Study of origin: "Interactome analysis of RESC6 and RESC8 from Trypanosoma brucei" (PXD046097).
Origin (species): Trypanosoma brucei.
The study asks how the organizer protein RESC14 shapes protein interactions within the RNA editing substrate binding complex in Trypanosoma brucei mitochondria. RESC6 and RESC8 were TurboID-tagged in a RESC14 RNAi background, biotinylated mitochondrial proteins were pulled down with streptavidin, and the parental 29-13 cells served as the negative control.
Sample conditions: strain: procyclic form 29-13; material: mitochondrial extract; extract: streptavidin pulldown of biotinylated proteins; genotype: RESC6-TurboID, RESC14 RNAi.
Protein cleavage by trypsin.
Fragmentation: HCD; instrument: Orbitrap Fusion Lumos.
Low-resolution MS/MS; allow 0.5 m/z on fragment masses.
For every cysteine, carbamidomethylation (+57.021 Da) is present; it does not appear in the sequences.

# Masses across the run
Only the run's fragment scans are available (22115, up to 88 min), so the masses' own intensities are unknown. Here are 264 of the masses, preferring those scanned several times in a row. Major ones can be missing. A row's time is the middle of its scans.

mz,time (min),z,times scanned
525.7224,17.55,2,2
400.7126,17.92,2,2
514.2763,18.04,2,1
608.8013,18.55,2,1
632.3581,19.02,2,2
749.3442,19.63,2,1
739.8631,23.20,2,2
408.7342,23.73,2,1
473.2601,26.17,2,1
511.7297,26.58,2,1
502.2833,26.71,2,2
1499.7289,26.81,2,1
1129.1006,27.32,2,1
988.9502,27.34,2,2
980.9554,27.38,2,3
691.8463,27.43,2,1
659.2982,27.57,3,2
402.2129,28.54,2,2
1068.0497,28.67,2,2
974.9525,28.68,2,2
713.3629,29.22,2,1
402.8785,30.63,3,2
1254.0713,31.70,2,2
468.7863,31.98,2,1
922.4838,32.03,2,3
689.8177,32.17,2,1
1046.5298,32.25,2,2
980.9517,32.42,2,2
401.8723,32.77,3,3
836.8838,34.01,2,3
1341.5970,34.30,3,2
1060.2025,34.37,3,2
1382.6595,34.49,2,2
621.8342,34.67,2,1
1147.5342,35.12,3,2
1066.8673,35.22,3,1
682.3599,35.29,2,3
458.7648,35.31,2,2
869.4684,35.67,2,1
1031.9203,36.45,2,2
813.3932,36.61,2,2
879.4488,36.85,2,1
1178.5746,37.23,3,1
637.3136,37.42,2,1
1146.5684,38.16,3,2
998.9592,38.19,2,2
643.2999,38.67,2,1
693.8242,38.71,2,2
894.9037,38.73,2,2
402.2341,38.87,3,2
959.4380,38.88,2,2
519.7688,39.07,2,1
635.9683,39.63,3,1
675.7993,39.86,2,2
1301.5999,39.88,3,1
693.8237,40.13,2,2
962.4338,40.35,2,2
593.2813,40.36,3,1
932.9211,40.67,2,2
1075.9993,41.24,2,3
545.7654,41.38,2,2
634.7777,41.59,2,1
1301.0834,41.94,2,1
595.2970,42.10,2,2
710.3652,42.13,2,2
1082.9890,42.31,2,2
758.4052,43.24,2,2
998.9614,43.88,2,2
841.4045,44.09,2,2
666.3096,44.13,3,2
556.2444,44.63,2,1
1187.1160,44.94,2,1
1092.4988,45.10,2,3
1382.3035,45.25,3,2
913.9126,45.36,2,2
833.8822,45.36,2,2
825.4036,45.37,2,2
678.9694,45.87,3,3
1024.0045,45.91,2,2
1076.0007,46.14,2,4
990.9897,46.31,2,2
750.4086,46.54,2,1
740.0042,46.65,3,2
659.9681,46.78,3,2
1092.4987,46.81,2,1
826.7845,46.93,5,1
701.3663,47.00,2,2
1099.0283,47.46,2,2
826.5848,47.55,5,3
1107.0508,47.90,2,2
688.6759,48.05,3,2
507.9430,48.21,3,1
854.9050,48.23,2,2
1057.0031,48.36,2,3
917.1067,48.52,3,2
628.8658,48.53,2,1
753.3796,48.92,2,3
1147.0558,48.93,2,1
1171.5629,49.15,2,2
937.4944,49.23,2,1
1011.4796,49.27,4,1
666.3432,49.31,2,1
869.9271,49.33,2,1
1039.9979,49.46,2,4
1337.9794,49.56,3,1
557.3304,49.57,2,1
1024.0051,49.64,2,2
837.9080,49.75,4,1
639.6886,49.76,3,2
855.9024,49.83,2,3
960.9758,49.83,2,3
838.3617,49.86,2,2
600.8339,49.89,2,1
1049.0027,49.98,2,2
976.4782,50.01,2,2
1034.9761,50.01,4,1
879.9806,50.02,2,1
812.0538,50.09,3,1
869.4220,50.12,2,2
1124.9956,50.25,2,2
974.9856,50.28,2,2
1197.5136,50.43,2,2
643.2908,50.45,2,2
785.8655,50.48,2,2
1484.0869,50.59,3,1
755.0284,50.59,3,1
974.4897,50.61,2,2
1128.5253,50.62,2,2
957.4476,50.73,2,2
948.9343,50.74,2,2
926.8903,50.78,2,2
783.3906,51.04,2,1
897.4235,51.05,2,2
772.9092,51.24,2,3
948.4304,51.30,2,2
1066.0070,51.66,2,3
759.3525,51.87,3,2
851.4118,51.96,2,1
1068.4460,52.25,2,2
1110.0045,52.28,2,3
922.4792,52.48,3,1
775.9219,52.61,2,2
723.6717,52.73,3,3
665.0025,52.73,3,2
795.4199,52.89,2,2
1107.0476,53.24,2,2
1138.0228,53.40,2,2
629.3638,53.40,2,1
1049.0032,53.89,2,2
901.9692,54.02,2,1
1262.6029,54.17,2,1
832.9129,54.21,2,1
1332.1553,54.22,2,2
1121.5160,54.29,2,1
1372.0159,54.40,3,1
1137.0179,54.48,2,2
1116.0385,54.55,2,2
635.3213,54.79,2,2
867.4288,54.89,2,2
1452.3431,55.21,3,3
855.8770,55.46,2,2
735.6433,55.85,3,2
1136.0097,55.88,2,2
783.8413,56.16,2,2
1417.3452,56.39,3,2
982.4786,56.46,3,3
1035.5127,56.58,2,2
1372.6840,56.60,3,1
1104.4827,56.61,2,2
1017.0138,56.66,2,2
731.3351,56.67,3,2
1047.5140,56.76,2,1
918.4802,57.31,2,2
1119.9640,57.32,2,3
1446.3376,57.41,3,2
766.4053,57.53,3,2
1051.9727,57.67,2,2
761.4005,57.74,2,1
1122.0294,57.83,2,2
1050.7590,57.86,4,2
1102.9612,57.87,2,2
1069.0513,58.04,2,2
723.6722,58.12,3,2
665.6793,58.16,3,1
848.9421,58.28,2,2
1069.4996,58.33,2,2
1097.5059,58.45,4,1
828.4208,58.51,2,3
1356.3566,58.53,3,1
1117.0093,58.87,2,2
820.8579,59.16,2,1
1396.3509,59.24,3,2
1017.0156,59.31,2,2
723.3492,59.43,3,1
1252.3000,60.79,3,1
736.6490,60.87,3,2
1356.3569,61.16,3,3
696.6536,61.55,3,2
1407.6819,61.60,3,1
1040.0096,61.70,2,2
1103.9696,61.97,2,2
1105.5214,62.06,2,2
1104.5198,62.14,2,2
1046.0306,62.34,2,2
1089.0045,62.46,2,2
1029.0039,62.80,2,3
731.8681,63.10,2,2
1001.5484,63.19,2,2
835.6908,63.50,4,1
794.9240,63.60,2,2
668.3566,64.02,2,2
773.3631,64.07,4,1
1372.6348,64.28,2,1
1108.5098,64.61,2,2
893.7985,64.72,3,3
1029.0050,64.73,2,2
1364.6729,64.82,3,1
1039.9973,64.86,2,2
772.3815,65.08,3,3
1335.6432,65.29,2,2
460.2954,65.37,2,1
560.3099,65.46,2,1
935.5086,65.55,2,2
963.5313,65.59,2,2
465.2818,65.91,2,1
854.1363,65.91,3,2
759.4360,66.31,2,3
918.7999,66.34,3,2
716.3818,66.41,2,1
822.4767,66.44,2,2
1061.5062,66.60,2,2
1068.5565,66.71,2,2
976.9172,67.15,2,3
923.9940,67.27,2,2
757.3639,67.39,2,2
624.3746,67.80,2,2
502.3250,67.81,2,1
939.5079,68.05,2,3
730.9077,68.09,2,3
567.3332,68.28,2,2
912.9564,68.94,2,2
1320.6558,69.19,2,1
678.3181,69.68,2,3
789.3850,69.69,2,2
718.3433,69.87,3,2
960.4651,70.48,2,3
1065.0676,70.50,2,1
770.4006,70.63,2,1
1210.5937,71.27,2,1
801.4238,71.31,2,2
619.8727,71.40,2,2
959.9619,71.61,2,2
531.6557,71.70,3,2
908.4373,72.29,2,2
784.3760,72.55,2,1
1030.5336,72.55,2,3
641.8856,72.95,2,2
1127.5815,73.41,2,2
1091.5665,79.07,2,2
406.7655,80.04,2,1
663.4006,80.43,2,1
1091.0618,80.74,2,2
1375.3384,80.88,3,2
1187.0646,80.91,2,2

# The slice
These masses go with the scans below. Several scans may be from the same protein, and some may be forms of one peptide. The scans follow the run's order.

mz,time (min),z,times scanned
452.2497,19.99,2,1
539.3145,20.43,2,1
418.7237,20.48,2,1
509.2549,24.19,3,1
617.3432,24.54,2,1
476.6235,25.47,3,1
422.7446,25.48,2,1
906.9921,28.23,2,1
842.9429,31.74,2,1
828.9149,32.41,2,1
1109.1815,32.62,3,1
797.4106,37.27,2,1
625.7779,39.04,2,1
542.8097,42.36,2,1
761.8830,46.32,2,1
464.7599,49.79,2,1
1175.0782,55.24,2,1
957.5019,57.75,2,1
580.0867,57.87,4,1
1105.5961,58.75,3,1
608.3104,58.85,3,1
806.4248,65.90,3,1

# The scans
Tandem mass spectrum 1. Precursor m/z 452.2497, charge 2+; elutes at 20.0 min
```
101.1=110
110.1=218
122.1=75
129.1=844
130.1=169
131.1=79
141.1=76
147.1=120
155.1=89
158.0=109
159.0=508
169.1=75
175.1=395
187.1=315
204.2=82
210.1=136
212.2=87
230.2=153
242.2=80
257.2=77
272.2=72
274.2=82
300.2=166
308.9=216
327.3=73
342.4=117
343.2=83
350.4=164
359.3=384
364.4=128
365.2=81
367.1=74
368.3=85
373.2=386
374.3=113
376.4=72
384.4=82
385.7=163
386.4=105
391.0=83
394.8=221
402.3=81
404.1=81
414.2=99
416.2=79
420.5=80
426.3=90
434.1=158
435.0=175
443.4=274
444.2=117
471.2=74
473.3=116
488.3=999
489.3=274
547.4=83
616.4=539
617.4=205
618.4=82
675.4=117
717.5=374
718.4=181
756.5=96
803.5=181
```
Peak assignments: y1 at 175.1; y2 at 274.2; y3 at 373.2; y4 at 488.3; y5 at 616.4; y5++ at 308.9; y6 at 717.5; y6++ at 359.3; y7++ at 394.8; b2 at 187.1; b4 at 416.2; y2-NH3 at 257.2; y4-NH3 at 471.2; b2-H2O at 169.1; a2 at 159.0; prec-H2O++ at 443.4; y3 13C at 374.3; y4 13C at 489.3; y5 13C at 617.4; y6 13C at 718.4
Candidate: DATKDVVR [very high, 99%]
Protein: Uncharacterized protein (Tb10.389.1160, Q388Z1)

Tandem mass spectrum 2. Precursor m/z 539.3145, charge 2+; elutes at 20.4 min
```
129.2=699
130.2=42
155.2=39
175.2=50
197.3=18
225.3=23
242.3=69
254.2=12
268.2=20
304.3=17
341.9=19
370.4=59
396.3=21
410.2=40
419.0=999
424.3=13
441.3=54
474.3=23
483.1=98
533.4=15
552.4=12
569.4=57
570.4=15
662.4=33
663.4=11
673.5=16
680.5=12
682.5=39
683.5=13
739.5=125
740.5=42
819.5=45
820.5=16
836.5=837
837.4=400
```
Peak assignments: y1 at 175.2; y3 at 441.3; y4 at 569.4; y5 at 682.5; y6 at 739.5; y6++ at 370.4; y7 at 836.5; y7++ at 419.0; y8++ at 483.1; b2 at 242.3; b4 at 396.3; y7-NH3 at 819.5; b2-NH3 at 225.3; y4 13C at 570.4; y5 13C at 683.5; y6 13C at 740.5; y7-NH3 13C at 820.5; y7 13C at 837.4
Candidate: LKPGLQHER [very high, 99%]
Protein: Uncharacterized protein (Tb10.389.1160, Q388Z1)

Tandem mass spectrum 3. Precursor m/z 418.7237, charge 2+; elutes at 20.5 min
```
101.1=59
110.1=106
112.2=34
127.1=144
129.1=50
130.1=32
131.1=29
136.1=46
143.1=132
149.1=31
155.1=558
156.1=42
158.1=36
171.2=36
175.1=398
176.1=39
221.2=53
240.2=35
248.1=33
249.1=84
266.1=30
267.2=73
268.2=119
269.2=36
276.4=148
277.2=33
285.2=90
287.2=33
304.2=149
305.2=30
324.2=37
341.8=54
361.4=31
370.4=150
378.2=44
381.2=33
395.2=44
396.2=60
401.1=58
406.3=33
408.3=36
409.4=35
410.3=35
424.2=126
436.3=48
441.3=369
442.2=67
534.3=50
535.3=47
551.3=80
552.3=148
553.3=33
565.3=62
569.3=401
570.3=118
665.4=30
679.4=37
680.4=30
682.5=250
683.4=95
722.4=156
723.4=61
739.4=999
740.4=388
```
Relative to scan 2, this peptide measures about 241.18 Da lighter. Shared peaks include that scan's y1, y3, y4, y5, y6 and y6++. Moved by the same mass: scan 2's b4 to 155.1 (b2 here).
Peak assignments: y1 at 175.1; y2 at 304.2; y3 at 441.3; y4 at 569.3; y4++ at 285.2; y5 at 682.5; y6 at 739.4; y6++ at 370.4; b2 at 155.1; b3 at 268.2; b4 at 396.2; y1-NH3 at 158.1; y2-NH3 at 287.2; y3-NH3 at 424.2; y4-H2O at 551.3; y4-NH3 at 552.3; y4-H2O++ at 276.4; y5-NH3 at 665.4; y6-NH3 at 722.4; b4-H2O at 378.2; a2 at 127.1; a3 at 240.2; Imm-H at 110.1; y3 13C at 442.2; y4-NH3 13C at 553.3; y4 13C at 570.3; y5 13C at 683.4; y6-NH3 13C at 723.4; y6 13C at 740.4
Candidate: PGLQHER [very high, 99%]
Protein: Uncharacterized protein (Tb10.389.1160, Q388Z1)

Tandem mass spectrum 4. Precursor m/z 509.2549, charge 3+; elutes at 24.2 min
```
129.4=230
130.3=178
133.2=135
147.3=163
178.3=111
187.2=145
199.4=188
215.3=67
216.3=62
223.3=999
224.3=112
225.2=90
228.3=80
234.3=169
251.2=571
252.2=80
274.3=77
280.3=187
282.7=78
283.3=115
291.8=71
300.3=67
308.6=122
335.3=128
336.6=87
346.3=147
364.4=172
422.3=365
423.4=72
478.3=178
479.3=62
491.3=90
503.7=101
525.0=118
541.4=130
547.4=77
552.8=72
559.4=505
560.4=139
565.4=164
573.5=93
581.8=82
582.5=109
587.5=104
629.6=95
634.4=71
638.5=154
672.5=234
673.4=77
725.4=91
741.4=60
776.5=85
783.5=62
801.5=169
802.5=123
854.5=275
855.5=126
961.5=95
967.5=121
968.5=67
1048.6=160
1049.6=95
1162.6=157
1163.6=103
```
Peak assignments: y1 at 147.3; y2 at 234.3; y3 at 335.3; y4 at 422.3; y5 at 559.4; y5++ at 280.3; y6 at 672.5; y7 at 801.5; y8 at 961.5; y9 at 1048.6; y9++ at 525.0; y10 at 1162.6; y10++ at 581.8; y11++ at 638.5; b2 at 251.2; b3 at 364.4; b4 at 478.3; b5 at 565.4; b5++ at 283.3; b6 at 725.4; b7 at 854.5; b8 at 967.5; b9++ at 552.8; y5-H2O at 541.4; y7-H2O at 783.5; b3-H2O at 346.3; b5-H2O at 547.4; b10-H2O++ at 587.5; a2 at 223.3; prec-H2O+++ at 503.7; y4 13C at 423.4; b4 13C at 479.3; y5 13C at 560.4; y6 13C at 673.4; b7 13C at 855.5; b8 13C at 968.5; y9 13C at 1049.6; y10 13C at 1163.6
Candidate: HIINSCEIHSTSK [very high, 99%]
Protein: Uncharacterized protein (Tb10.389.1160, Q388Z1)

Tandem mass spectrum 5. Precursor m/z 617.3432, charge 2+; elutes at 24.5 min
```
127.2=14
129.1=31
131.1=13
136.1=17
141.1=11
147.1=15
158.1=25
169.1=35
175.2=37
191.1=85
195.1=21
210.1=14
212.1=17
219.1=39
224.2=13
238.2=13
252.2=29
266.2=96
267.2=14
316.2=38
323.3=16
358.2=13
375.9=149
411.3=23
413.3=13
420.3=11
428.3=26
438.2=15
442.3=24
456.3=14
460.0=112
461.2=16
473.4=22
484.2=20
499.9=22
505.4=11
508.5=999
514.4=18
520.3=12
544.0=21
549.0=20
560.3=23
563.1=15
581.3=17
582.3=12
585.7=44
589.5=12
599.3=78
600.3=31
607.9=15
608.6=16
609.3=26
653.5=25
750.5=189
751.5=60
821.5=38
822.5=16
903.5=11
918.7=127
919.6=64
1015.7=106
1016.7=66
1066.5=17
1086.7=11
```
Peak assignments: y1 at 175.2; y4 at 428.3; y6 at 653.5; y7 at 750.5; y7++ at 375.9; y8 at 821.5; y9 at 918.7; y9++ at 460.0; y10 at 1015.7; y10++ at 508.5; y11++ at 544.0; b2 at 219.1; b3 at 316.2; y1-NH3 at 158.1; a2 at 191.1; y7 13C at 751.5; y8 13C at 822.5; y9 13C at 919.6; y10 13C at 1016.7
Candidate: M[Oxidation]APPAPPKPVGR [very high, 99%]
Protein: Uncharacterized protein (Tb10.389.1160, Q388Z1)

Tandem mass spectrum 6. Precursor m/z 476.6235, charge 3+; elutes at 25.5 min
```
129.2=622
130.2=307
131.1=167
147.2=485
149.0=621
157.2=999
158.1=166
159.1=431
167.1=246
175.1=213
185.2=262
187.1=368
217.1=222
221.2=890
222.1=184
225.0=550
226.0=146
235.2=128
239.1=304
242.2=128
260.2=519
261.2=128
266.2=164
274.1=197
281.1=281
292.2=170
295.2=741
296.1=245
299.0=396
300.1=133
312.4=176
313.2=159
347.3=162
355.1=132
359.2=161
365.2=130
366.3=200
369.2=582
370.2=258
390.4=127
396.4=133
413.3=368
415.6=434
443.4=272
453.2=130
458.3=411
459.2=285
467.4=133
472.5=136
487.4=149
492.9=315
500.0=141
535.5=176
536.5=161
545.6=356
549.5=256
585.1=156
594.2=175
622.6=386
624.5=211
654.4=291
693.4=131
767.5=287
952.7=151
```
Peak assignments: y1 at 147.2; y2 at 260.2; y3 at 359.2; y4 at 487.4; y5 at 624.5; y6++ at 369.2; y8 at 952.7; y9++ at 545.6; y10++ at 594.2; y11++ at 622.6; y11+++ at 415.6; y12+++ at 453.2; b2 at 185.2; b5++ at 239.1; b10++ at 535.5; y1-H2O at 129.2; b2-H2O at 167.1; b5-H2O at 458.3; a2 at 157.2; b3 or y2-H2O at 242.2; b11++ or y10-H2O++ at 585.1
Candidate: ALGPHNTIHKVIK [very high, 99%]
Protein: Uncharacterized protein (Tb10.389.1160, Q388Z1)

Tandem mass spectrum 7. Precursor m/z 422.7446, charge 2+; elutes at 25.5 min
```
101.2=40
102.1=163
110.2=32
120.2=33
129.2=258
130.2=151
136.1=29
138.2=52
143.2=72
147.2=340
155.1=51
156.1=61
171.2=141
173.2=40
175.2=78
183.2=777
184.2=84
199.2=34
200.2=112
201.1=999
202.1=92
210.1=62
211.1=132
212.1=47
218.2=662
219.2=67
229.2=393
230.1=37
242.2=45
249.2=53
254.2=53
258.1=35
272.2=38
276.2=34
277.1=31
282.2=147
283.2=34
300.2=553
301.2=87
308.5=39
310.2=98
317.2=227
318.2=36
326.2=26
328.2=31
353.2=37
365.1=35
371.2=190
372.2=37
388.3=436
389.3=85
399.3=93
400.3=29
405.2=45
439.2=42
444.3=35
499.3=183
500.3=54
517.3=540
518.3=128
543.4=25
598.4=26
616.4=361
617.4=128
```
Peak assignments: y1 at 147.2; y2 at 218.2; y3 at 317.2; y4 at 388.3; y5 at 517.3; y6 at 616.4; b2 at 229.2; b3 at 328.2; y1-H2O at 129.2; y2-H2O at 200.2; y4-NH3 at 371.2; y5-H2O at 499.3; y6-H2O at 598.4; b2-H2O at 211.1; b3-H2O at 310.2; b4-H2O at 439.2; a1 at 102.1; a2 at 201.1; a3 at 300.2; y4-NH3 13C at 372.2; y4 13C at 389.3; y5 13C at 518.3; y6 13C at 617.4
Candidate: EVVEAVAK [very high, 99%]
Protein: Uncharacterized protein (Tb10.389.1160, Q388Z1)

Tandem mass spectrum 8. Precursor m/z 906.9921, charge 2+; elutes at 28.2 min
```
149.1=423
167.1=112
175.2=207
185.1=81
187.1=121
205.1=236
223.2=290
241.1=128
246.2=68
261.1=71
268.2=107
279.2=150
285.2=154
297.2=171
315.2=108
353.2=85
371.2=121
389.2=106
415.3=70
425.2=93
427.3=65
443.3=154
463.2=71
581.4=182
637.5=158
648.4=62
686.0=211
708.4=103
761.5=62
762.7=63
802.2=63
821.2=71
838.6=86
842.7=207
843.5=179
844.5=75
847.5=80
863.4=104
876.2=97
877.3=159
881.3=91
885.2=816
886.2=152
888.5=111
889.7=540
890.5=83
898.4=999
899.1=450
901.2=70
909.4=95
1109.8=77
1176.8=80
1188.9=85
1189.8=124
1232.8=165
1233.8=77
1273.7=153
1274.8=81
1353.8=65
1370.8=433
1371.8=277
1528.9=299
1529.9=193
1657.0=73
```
Peak assignments: y1 at 175.2; y3 at 425.2; y5 at 581.4; y7 at 838.6; y10 at 1176.8; y11 at 1273.7; y12 at 1370.8; y14 at 1528.9; b2 at 285.2; b4 at 443.3; b6 at 637.5; b8 at 847.5; b11 at 1232.8; y12-NH3 at 1353.8; b2-NH3 at 268.2; a4 at 415.3; y12++ or b13-H2O++ at 686.0; prec-H2O++ at 898.4; b11 13C at 1233.8; y11 13C at 1274.8; y14 13C at 1529.9
Candidate: KRGTPPPIQQEVGYSR [very high, 99%]
Protein: Uncharacterized protein (Tb10.389.1160, Q388Z1)

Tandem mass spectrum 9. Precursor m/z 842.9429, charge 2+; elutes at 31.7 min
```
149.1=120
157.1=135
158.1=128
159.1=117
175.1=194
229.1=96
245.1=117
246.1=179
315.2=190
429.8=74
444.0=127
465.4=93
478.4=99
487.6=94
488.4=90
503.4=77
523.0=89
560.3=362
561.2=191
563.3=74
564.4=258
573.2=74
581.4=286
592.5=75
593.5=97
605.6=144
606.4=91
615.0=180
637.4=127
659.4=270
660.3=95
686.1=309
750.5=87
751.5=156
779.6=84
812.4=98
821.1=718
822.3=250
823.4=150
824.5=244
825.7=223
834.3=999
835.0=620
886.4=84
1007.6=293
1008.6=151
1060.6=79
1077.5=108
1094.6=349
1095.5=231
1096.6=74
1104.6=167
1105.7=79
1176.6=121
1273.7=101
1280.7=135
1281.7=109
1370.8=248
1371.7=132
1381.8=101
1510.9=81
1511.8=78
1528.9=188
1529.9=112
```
Relative to scan 8, this peptide measures about 128.10 Da lighter. Shared peaks include that scan's y1, y5, y10, y11, y12 and y14. Moved by the same mass: that scan's b4 to 315.2 (b3 here), b11 to 1104.6 (b10 here).
Peak assignments: y1 at 175.1; y5 at 581.4; y10 at 1176.6; y11 at 1273.7; y11++ at 637.4; y12 at 1370.8; y12++ at 686.1; y14 at 1528.9; b3 at 315.2; b6 at 606.4; b10 at 1104.6; y1-H2O at 157.1; y2-NH3 at 245.1; y5-H2O at 563.3; y5-NH3 at 564.4; prec-H2O++ at 834.3; b10 13C at 1105.7; y12 13C at 1371.7; y14 13C at 1529.9
Candidate: RGTPPPIQQEVGYSR [very high, 99%]
Protein: Uncharacterized protein (Tb10.389.1160, Q388Z1)

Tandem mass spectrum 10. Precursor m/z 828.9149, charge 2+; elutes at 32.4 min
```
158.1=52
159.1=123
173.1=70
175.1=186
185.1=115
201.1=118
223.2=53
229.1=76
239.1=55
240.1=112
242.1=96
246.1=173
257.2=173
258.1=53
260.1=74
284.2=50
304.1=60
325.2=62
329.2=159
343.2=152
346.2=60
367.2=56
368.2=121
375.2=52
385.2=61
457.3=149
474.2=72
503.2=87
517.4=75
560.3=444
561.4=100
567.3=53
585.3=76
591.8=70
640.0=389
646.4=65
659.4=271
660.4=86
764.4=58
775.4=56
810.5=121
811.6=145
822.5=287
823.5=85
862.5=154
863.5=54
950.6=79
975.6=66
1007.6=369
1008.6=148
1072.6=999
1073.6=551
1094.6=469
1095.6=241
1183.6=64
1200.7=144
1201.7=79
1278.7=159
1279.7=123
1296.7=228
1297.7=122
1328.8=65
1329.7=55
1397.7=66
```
Peak assignments: y1 at 175.1; y4 at 517.4; y5 at 646.4; y6 at 775.4; y7 at 862.5; y8 at 975.6; y9 at 1072.6; y10 at 1200.7; y11 at 1328.8; b2 at 201.1; b3 at 329.2; b4 at 457.3; b5 at 585.3; y1-NH3 at 158.1; y10-NH3 at 1183.6; y10-H2O++ at 591.8; b5-H2O at 567.3; a2 at 173.1; y7 13C at 863.5; y9 13C at 1073.6; y10 13C at 1201.7; y11 13C at 1329.7
Candidate: AEQQQPLSEETIQR [very high, 99%]
Protein: Succinate dehydrogenase assembly factor 4, mitochondrial (Tb08.29O9.130, Q580H4)

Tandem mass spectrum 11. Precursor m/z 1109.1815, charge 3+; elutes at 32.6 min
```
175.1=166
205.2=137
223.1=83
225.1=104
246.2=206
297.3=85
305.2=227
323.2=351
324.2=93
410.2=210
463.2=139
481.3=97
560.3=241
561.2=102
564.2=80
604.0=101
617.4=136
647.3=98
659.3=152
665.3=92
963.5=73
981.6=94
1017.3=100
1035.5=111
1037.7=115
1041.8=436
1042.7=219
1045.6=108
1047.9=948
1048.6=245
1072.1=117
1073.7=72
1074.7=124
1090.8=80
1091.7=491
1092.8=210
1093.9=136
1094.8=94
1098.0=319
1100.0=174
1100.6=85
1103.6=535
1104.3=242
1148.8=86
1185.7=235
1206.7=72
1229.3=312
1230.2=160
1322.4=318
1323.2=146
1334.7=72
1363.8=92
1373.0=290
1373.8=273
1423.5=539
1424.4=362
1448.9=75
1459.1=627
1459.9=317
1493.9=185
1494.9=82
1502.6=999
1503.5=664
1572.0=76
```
Peak assignments: nothing assigned
Candidate: not identified

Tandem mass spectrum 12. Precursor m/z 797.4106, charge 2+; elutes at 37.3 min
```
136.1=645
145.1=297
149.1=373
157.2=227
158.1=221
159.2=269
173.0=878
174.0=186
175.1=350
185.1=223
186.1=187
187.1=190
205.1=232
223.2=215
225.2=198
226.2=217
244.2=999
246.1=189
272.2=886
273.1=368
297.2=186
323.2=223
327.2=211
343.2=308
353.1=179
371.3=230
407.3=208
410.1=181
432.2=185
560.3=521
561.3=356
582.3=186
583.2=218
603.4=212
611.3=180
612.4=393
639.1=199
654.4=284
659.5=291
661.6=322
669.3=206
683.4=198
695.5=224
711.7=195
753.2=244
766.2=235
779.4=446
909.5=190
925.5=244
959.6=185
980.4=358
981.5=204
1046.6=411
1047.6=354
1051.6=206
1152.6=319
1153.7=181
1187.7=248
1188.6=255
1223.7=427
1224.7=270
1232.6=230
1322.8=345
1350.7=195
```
Peak assignments: y3 at 407.3; y5 at 669.3; y8 at 1051.6; y9 at 1152.6; y10 at 1223.7; y10++ at 612.4; y11 at 1322.8; y12++ at 711.7; b2 at 173.0; b3 at 272.2; b4 at 371.3; b9 at 925.5; b11 at 1187.7; b12 at 1350.7; y2-H2O at 226.2; a2 at 145.1; y2 or a3 at 244.2; Imm-Y at 136.1; y9 13C at 1153.7; y10 13C at 1224.7
Candidate: TAVVATNHMVYYPK [very high, 99%]
Protein: 30S Ribosomal protein S17, putative (Tb09.211.2580, Q38DP8)

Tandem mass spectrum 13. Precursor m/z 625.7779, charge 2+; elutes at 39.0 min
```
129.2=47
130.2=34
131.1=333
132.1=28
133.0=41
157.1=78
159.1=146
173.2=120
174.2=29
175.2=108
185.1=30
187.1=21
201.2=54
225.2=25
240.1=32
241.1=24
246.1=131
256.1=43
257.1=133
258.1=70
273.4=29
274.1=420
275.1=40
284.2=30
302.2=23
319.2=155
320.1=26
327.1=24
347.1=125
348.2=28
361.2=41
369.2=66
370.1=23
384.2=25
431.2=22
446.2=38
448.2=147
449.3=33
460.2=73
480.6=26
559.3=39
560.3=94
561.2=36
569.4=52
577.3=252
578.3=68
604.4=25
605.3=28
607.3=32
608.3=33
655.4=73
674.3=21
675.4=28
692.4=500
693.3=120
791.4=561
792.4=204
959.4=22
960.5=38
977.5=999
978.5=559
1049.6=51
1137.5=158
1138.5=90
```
Peak assignments: y1 at 175.2; y3 at 361.2; y4 at 448.2; y5 at 577.3; y6 at 692.4; y6++ at 347.1; y7 at 791.4; y8 at 977.5; y9 at 1137.5; y9++ at 569.4; b2 at 274.1; b3 at 460.2; y1-H2O at 157.1; y4-NH3 at 431.2; y6-NH3 at 675.4; y8-H2O at 959.4; y8-NH3 at 960.5; b2-H2O at 256.1; b2-NH3 at 257.1; a2 at 246.1; y5-NH3 or y9-H2O++ at 560.3; Imm-W at 159.1; y4 13C at 449.3; y5 13C at 578.3; y6 13C at 693.3; y7 13C at 792.4; y8 13C at 978.5; y9 13C at 1138.5
Candidate: ICWVDESGER [very high, 99%]
Protein: Uncharacterized protein (Tb10.389.1160, Q388Z1)

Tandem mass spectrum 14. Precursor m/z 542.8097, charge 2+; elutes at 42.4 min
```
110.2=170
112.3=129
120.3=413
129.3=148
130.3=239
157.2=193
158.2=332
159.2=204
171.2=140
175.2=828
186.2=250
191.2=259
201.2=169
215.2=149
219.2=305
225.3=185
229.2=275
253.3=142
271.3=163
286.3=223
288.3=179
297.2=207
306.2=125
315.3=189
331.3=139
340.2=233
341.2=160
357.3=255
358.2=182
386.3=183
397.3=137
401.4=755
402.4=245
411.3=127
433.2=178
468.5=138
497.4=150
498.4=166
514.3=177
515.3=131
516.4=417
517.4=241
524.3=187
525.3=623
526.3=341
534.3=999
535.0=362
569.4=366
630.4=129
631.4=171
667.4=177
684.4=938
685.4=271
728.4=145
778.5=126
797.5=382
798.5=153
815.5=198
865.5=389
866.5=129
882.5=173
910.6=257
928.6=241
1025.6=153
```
Peak assignments: y1 at 175.2; y2 at 288.3; y3 at 401.4; y4 at 516.4; y5 at 631.4; y6 at 728.4; y7 at 815.5; y8 at 928.6; b3 at 357.3; b5 at 569.4; b6 at 684.4; b7 at 797.5; b8 at 910.6; y1-H2O at 157.2; y2-NH3 at 271.3; y4-H2O at 498.4; b2-NH3 at 253.3; b3-NH3 at 340.2; b6-NH3 at 667.4; a1 at 129.3; a8 at 882.5; y3 13C at 402.4; b6 13C at 685.4
Candidate: RLSPDDLLR [very high, 99%]
Protein: Uncharacterized protein (Tb10.389.1160, Q388Z1)

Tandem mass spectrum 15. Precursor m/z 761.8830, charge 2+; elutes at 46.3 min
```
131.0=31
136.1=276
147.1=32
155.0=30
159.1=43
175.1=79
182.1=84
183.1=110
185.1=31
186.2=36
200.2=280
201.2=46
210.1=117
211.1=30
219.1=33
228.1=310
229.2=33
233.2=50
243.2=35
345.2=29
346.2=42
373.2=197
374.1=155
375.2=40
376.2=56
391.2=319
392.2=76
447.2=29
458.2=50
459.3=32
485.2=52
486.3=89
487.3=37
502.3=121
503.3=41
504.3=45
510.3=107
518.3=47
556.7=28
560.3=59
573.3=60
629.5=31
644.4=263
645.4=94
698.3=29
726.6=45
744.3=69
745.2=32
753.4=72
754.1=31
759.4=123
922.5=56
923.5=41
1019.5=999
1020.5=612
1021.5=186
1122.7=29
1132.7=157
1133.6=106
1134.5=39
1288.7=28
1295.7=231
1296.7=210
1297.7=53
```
Peak assignments: y1 at 175.1; y4 at 502.3; y6 at 644.4; y7 at 759.4; y9 at 1019.5; y9++ at 510.3; y10 at 1132.7; y11 at 1295.7; b2 at 228.1; b3 at 391.2; b4 at 504.3; y4-NH3 at 485.2; b2-H2O at 210.1; b3-H2O at 373.2; b4-H2O at 486.3; a2 at 200.2; Imm-Y at 136.1; b3 13C at 392.2; y4 13C at 503.3; y6 13C at 645.4; y9 13C at 1020.5; y10 13C at 1133.6; y11 13C at 1296.7
Candidate: QVYLPYDAAPTER [very high, 99%]
Protein: Uncharacterized protein (Tb08.26N11.330, Q581Z4)

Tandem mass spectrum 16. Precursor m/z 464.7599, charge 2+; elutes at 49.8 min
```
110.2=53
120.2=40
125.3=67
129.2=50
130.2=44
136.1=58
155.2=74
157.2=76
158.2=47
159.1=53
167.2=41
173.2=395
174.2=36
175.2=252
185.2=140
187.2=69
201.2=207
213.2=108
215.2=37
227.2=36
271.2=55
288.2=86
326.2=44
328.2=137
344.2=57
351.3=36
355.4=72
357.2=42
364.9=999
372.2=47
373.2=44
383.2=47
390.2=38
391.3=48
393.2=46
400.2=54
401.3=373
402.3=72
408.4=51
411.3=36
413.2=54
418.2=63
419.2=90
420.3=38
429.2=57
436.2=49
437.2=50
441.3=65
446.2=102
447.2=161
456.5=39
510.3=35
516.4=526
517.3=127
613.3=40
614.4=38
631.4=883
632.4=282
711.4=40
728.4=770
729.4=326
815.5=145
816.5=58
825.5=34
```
Relative to scan 14, the neutral mass is about 156.10 Da lighter. The peaks in common include that scan's y1, y2, y3, y4, y5, y6 and y7. Moved by the same mass: scan 14's b3 to 201.2 (b2 here), b5 to 413.2 (b4 here).
Peak assignments: y1 at 175.2; y2 at 288.2; y3 at 401.3; y4 at 516.4; y5 at 631.4; y6 at 728.4; y6++ at 364.9; y7 at 815.5; b2 at 201.2; b4 at 413.2; y1-H2O at 157.2; y2-NH3 at 271.2; y6-NH3 at 711.4; b5-H2O at 510.3; a2 at 173.2; y3 13C at 402.3; y4 13C at 517.3; y5 13C at 632.4; y6 13C at 729.4; y7 13C at 816.5
Candidate: LSPDDLLR [very high, 99%]
Protein: Uncharacterized protein (Tb10.389.1160, Q388Z1)

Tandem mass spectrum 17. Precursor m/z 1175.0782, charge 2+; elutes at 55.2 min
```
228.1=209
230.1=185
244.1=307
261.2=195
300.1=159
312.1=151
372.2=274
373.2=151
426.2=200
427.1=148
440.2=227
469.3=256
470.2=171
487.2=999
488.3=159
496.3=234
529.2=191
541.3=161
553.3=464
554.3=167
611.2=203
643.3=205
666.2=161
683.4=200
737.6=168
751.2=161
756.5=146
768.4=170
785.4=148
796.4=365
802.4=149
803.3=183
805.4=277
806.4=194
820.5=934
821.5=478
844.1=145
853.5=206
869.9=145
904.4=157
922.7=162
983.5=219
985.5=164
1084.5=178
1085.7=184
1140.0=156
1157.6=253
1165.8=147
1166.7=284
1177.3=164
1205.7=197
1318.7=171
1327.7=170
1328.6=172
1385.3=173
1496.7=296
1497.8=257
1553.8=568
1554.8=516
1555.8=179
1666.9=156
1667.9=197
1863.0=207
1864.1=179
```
Peak assignments: y2 at 261.2; y4 at 553.3; y7 at 820.5; y8 at 983.5; y9 at 1084.5; y12 at 1496.7; y13 at 1553.8; y14 at 1666.9; y16 at 1863.0; b2 at 244.1; b3 at 372.2; b4 at 487.2; b6 at 683.4; b7 at 796.4; b8 at 853.5; y7-H2O at 802.4; y7-NH3 at 803.3; b4-H2O at 469.3; a7 at 768.4; b6-NH3 or y5 at 666.2; b4 13C at 488.3; y4 13C at 554.3; y7 13C at 821.5; y12 13C at 1497.8; y13 13C at 1554.8; y14 13C at 1667.9; y16 13C at 1864.1
Candidate: DQKDPVIGPEWTYPGIYENK [very high, 99%]
Protein: Uncharacterized protein (Tb08.26N11.330, Q581Z4)

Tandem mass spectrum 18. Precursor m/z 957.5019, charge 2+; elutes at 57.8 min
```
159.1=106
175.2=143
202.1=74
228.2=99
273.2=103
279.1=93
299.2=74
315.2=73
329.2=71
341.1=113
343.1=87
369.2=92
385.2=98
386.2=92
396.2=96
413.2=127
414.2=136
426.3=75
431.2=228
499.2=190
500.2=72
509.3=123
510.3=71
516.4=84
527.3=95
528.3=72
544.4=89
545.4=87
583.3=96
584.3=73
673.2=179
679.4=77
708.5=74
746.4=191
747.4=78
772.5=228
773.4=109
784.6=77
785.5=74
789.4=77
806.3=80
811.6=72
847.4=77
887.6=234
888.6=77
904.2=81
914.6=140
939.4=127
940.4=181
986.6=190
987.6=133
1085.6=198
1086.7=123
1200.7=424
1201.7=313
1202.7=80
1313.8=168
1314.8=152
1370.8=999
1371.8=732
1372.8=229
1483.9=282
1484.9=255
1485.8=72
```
Peak assignments: y1 at 175.2; y4 at 545.4; y6 at 772.5; y7 at 887.6; y8 at 986.6; y9 at 1085.6; y10 at 1200.7; y11 at 1313.8; y12 at 1370.8; y13 at 1483.9; b2 at 159.1; b5 at 431.2; b6 at 544.4; b3-H2O at 228.2; b4-NH3 at 343.1; b5-H2O at 413.2; b5-NH3 at 414.2; b7-H2O at 583.3; a6 at 516.4; b6-NH3 or y4-H2O at 527.3; y6 13C at 773.4; y7 13C at 888.6; y8 13C at 987.6; y9 13C at 1086.7; y10 13C at 1201.7; y11 13C at 1314.8; y12 13C at 1371.8; y13 13C at 1484.9
Candidate: GTSNAIGIDVVDVQQLER [very high, 99%]
Protein: Uncharacterized protein (Tb11.01.5580, Q382D6)

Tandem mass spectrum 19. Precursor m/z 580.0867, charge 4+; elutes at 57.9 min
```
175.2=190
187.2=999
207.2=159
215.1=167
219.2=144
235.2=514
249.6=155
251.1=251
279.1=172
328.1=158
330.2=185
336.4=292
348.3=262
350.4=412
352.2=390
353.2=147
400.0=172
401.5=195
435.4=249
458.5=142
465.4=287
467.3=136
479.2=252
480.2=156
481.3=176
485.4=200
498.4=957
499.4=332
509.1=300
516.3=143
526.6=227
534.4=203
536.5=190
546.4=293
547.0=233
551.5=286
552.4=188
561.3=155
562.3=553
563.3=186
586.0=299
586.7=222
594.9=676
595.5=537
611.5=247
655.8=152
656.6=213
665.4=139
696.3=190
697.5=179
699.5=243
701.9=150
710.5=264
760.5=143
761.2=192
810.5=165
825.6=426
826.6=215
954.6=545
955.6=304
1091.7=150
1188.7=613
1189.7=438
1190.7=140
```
Peak assignments: y1 at 175.2; y4 at 498.4; y5 at 611.5; y6 at 710.5; y7 at 825.6; y8 at 954.6; y9 at 1091.7; y9++ at 546.4; y10 at 1188.7; y10++ at 594.9; y13++ at 760.5; b2 at 215.1; b3 at 352.2; b5 at 562.3; b6 at 699.5; b6++ at 350.4; b7++ at 400.0; b8++ at 435.4; b9++ at 509.1; y4-NH3 at 481.3; a2 at 187.2; a5 or y14-H2O+++ at 534.4; y10-H2O++ or y15+++ at 586.0; y4 13C at 499.4; b5 13C at 563.3; y7 13C at 826.6; y8 13C at 955.6; y10 13C at 1189.7
Candidate: TLHPLHVAFIPHEDVLPILR [very high, 99%]
Protein: Aldehyde dehydrogenase domain-containing protein (Tb08.6H23.40, Q57U66)

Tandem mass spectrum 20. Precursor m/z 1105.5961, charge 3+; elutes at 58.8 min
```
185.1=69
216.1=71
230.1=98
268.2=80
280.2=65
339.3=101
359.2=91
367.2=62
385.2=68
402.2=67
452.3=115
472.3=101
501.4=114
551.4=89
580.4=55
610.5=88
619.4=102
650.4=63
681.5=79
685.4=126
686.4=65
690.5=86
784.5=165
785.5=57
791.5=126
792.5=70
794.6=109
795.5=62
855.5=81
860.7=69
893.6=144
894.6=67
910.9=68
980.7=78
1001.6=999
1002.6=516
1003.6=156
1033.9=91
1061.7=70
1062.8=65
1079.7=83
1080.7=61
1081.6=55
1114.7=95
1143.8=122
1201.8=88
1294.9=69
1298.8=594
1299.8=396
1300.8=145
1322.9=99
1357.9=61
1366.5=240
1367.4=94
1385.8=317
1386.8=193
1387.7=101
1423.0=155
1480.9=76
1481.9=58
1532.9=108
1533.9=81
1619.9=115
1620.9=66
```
Peak assignments: y5++ at 230.1; y6 at 619.4; y7 at 690.5; y8 at 791.5; y10 at 1001.6; y10++ at 501.4; y11 at 1114.7; y12 at 1201.8; y13 at 1298.8; y14 at 1385.8; y15 at 1532.9; y16 at 1619.9; b6 at 610.5; b7 at 681.5; b8 at 794.6; b9 at 893.6; b10 at 980.7; b11 at 1079.7; b13 at 1294.9; b15 at 1480.9; b16++ at 784.5; b11-H2O at 1061.7; y8 13C at 792.5; b8 13C at 795.5; b9 13C at 894.6; y10 13C at 1002.6; b11 13C at 1080.7; y13 13C at 1299.8; y14 13C at 1386.8; b15 13C at 1481.9; y15 13C at 1533.9; y16 13C at 1620.9
Candidate: LTKPAVAIVSVSQGESQSFSPSIPLTACAAVAK [very high, 99%]
Protein: Aldehyde dehydrogenase domain-containing protein (Tb08.6H23.40, Q57U66)

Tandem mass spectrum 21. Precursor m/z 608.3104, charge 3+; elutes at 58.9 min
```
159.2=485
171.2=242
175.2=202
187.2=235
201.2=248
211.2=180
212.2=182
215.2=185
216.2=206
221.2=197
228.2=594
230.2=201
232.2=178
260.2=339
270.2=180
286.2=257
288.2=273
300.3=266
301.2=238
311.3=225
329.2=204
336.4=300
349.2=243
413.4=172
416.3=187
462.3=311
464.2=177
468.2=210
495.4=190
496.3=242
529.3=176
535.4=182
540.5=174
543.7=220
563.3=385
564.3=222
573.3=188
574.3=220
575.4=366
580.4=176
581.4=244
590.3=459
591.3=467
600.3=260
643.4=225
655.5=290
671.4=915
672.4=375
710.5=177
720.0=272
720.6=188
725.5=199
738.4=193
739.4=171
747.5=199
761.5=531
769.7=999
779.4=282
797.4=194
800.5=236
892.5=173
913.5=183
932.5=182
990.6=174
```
Peak assignments: y1 at 175.2; y2 at 232.2; y5 at 574.3; y6 at 671.4; y6++ at 336.4; y7 at 800.5; y8 at 913.5; b3 at 464.2; b4 at 563.3; b6 at 797.4; b6-H2O at 779.4; y6 13C at 672.4
Candidate: HYYVFSILEPNVEGR [very high, 99%]
Protein: 30S Ribosomal protein S17, putative (Tb09.211.2580, Q38DP8)

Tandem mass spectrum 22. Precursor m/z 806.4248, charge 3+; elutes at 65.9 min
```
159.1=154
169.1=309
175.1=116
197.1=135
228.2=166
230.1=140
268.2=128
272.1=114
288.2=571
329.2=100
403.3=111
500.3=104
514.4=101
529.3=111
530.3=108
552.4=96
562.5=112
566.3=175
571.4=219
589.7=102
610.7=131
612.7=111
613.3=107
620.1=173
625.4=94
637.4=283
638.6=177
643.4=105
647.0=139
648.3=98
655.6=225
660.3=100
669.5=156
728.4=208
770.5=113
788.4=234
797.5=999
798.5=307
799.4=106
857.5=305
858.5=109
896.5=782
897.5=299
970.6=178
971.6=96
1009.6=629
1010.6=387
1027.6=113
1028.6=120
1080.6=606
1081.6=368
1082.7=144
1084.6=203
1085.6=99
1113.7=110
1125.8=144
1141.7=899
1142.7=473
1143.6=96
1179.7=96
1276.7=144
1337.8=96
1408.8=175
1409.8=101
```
Peak assignments: y1 at 175.1; y2 at 288.2; y3 at 403.3; y4 at 566.3; y5 at 637.4; y6 at 797.5; y7 at 896.5; y8 at 1009.6; y9 at 1080.6; y10 at 1179.7; y11 at 1276.7; b4 at 500.3; b5 at 613.3; b6 at 728.4; b7 at 857.5; b8 at 970.6; b9 at 1027.6; b9++ at 514.4; b10 at 1084.6; b11 at 1141.7; b11++ at 571.4; b12++ at 620.1; b13 at 1337.8; b13++ at 669.5; b14 at 1408.8; b11-H2O++ at 562.5; y6 13C at 798.5; b7 13C at 858.5; y7 13C at 897.5; b8 13C at 971.6; y8 13C at 1010.6; y9 13C at 1081.6; b10 13C at 1085.6; b11 13C at 1142.7; b14 13C at 1409.8
Candidate: LRTELDELGGGPVALVCAYDLR [very high, 99%]
Protein: Aldehyde dehydrogenase domain-containing protein (Tb08.6H23.40, Q57U66)

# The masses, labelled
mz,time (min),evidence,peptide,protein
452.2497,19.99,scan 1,DATKDVVR,Uncharacterized protein (Q388Z1)
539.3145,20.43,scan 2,LKPGLQHER,Uncharacterized protein (Q388Z1)
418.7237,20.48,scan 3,PGLQHER,Uncharacterized protein (Q388Z1)
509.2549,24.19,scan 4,HIINSCEIHSTSK,Uncharacterized protein (Q388Z1)
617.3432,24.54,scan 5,M[Oxidation]APPAPPKPVGR,Uncharacterized protein (Q388Z1)
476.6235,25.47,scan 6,ALGPHNTIHKVIK,Uncharacterized protein (Q388Z1)
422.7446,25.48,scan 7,EVVEAVAK,Uncharacterized protein (Q388Z1)
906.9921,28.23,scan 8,KRGTPPPIQQEVGYSR,Uncharacterized protein (Q388Z1)
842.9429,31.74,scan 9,RGTPPPIQQEVGYSR,Uncharacterized protein (Q388Z1)
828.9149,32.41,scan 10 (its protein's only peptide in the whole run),AEQQQPLSEETIQR,Tb08.29O9.130 (rests on one peptide)
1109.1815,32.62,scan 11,unknown,-
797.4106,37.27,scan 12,TAVVATNHMVYYPK,"30S Ribosomal protein S17, putative (Q38DP8)"
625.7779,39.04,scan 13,ICWVDESGER,Uncharacterized protein (Q388Z1)
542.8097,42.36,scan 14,RLSPDDLLR,Uncharacterized protein (Q388Z1)
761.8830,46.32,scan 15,QVYLPYDAAPTER,Tb08.26N11.330
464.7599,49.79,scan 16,LSPDDLLR,Uncharacterized protein (Q388Z1)
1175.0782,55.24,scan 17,DQKDPVIGPEWTYPGIYENK,Tb08.26N11.330
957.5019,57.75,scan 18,GTSNAIGIDVVDVQQLER,Uncharacterized protein (Q382D6)
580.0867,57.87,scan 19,TLHPLHVAFIPHEDVLPILR,Tb08.6H23.40
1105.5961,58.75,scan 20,LTKPAVAIVSVSQGESQSFSPSIPLTACAAVAK,Tb08.6H23.40
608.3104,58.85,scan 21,HYYVFSILEPNVEGR,"30S Ribosomal protein S17, putative (Q38DP8)"
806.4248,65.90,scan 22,LRTELDELGGGPVALVCAYDLR,Tb08.6H23.40

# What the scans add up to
- Scans 1, 2, 3, 4, 5, 6, 7, 8, 9, 13, 14 and 16: 12 peptides of Uncharacterized protein (Tb10.389.1160, Q388Z1). These scans cover residues 390-401, 404-419, 424-432, 476-488, 497-513, 695-702, 717-726 and 760-772 of its 850 residues.
- Scans 12 and 21: 2 peptides of 30S Ribosomal protein S17, putative (Tb09.211.2580, Q38DP8). These scans cover residues 106-119 and 158-172 of its 307 residues.
- Scans 15 and 17: 2 peptides of Uncharacterized protein (Tb08.26N11.330, Q581Z4). These scans cover residues 31-43 and 92-111 of its 190 residues.
- Scans 19, 20 and 22: 3 peptides of Aldehyde dehydrogenase domain-containing protein (Tb08.6H23.40, Q57U66). These scans cover residues 345-377, 403-422 and 517-538 of its 559 residues.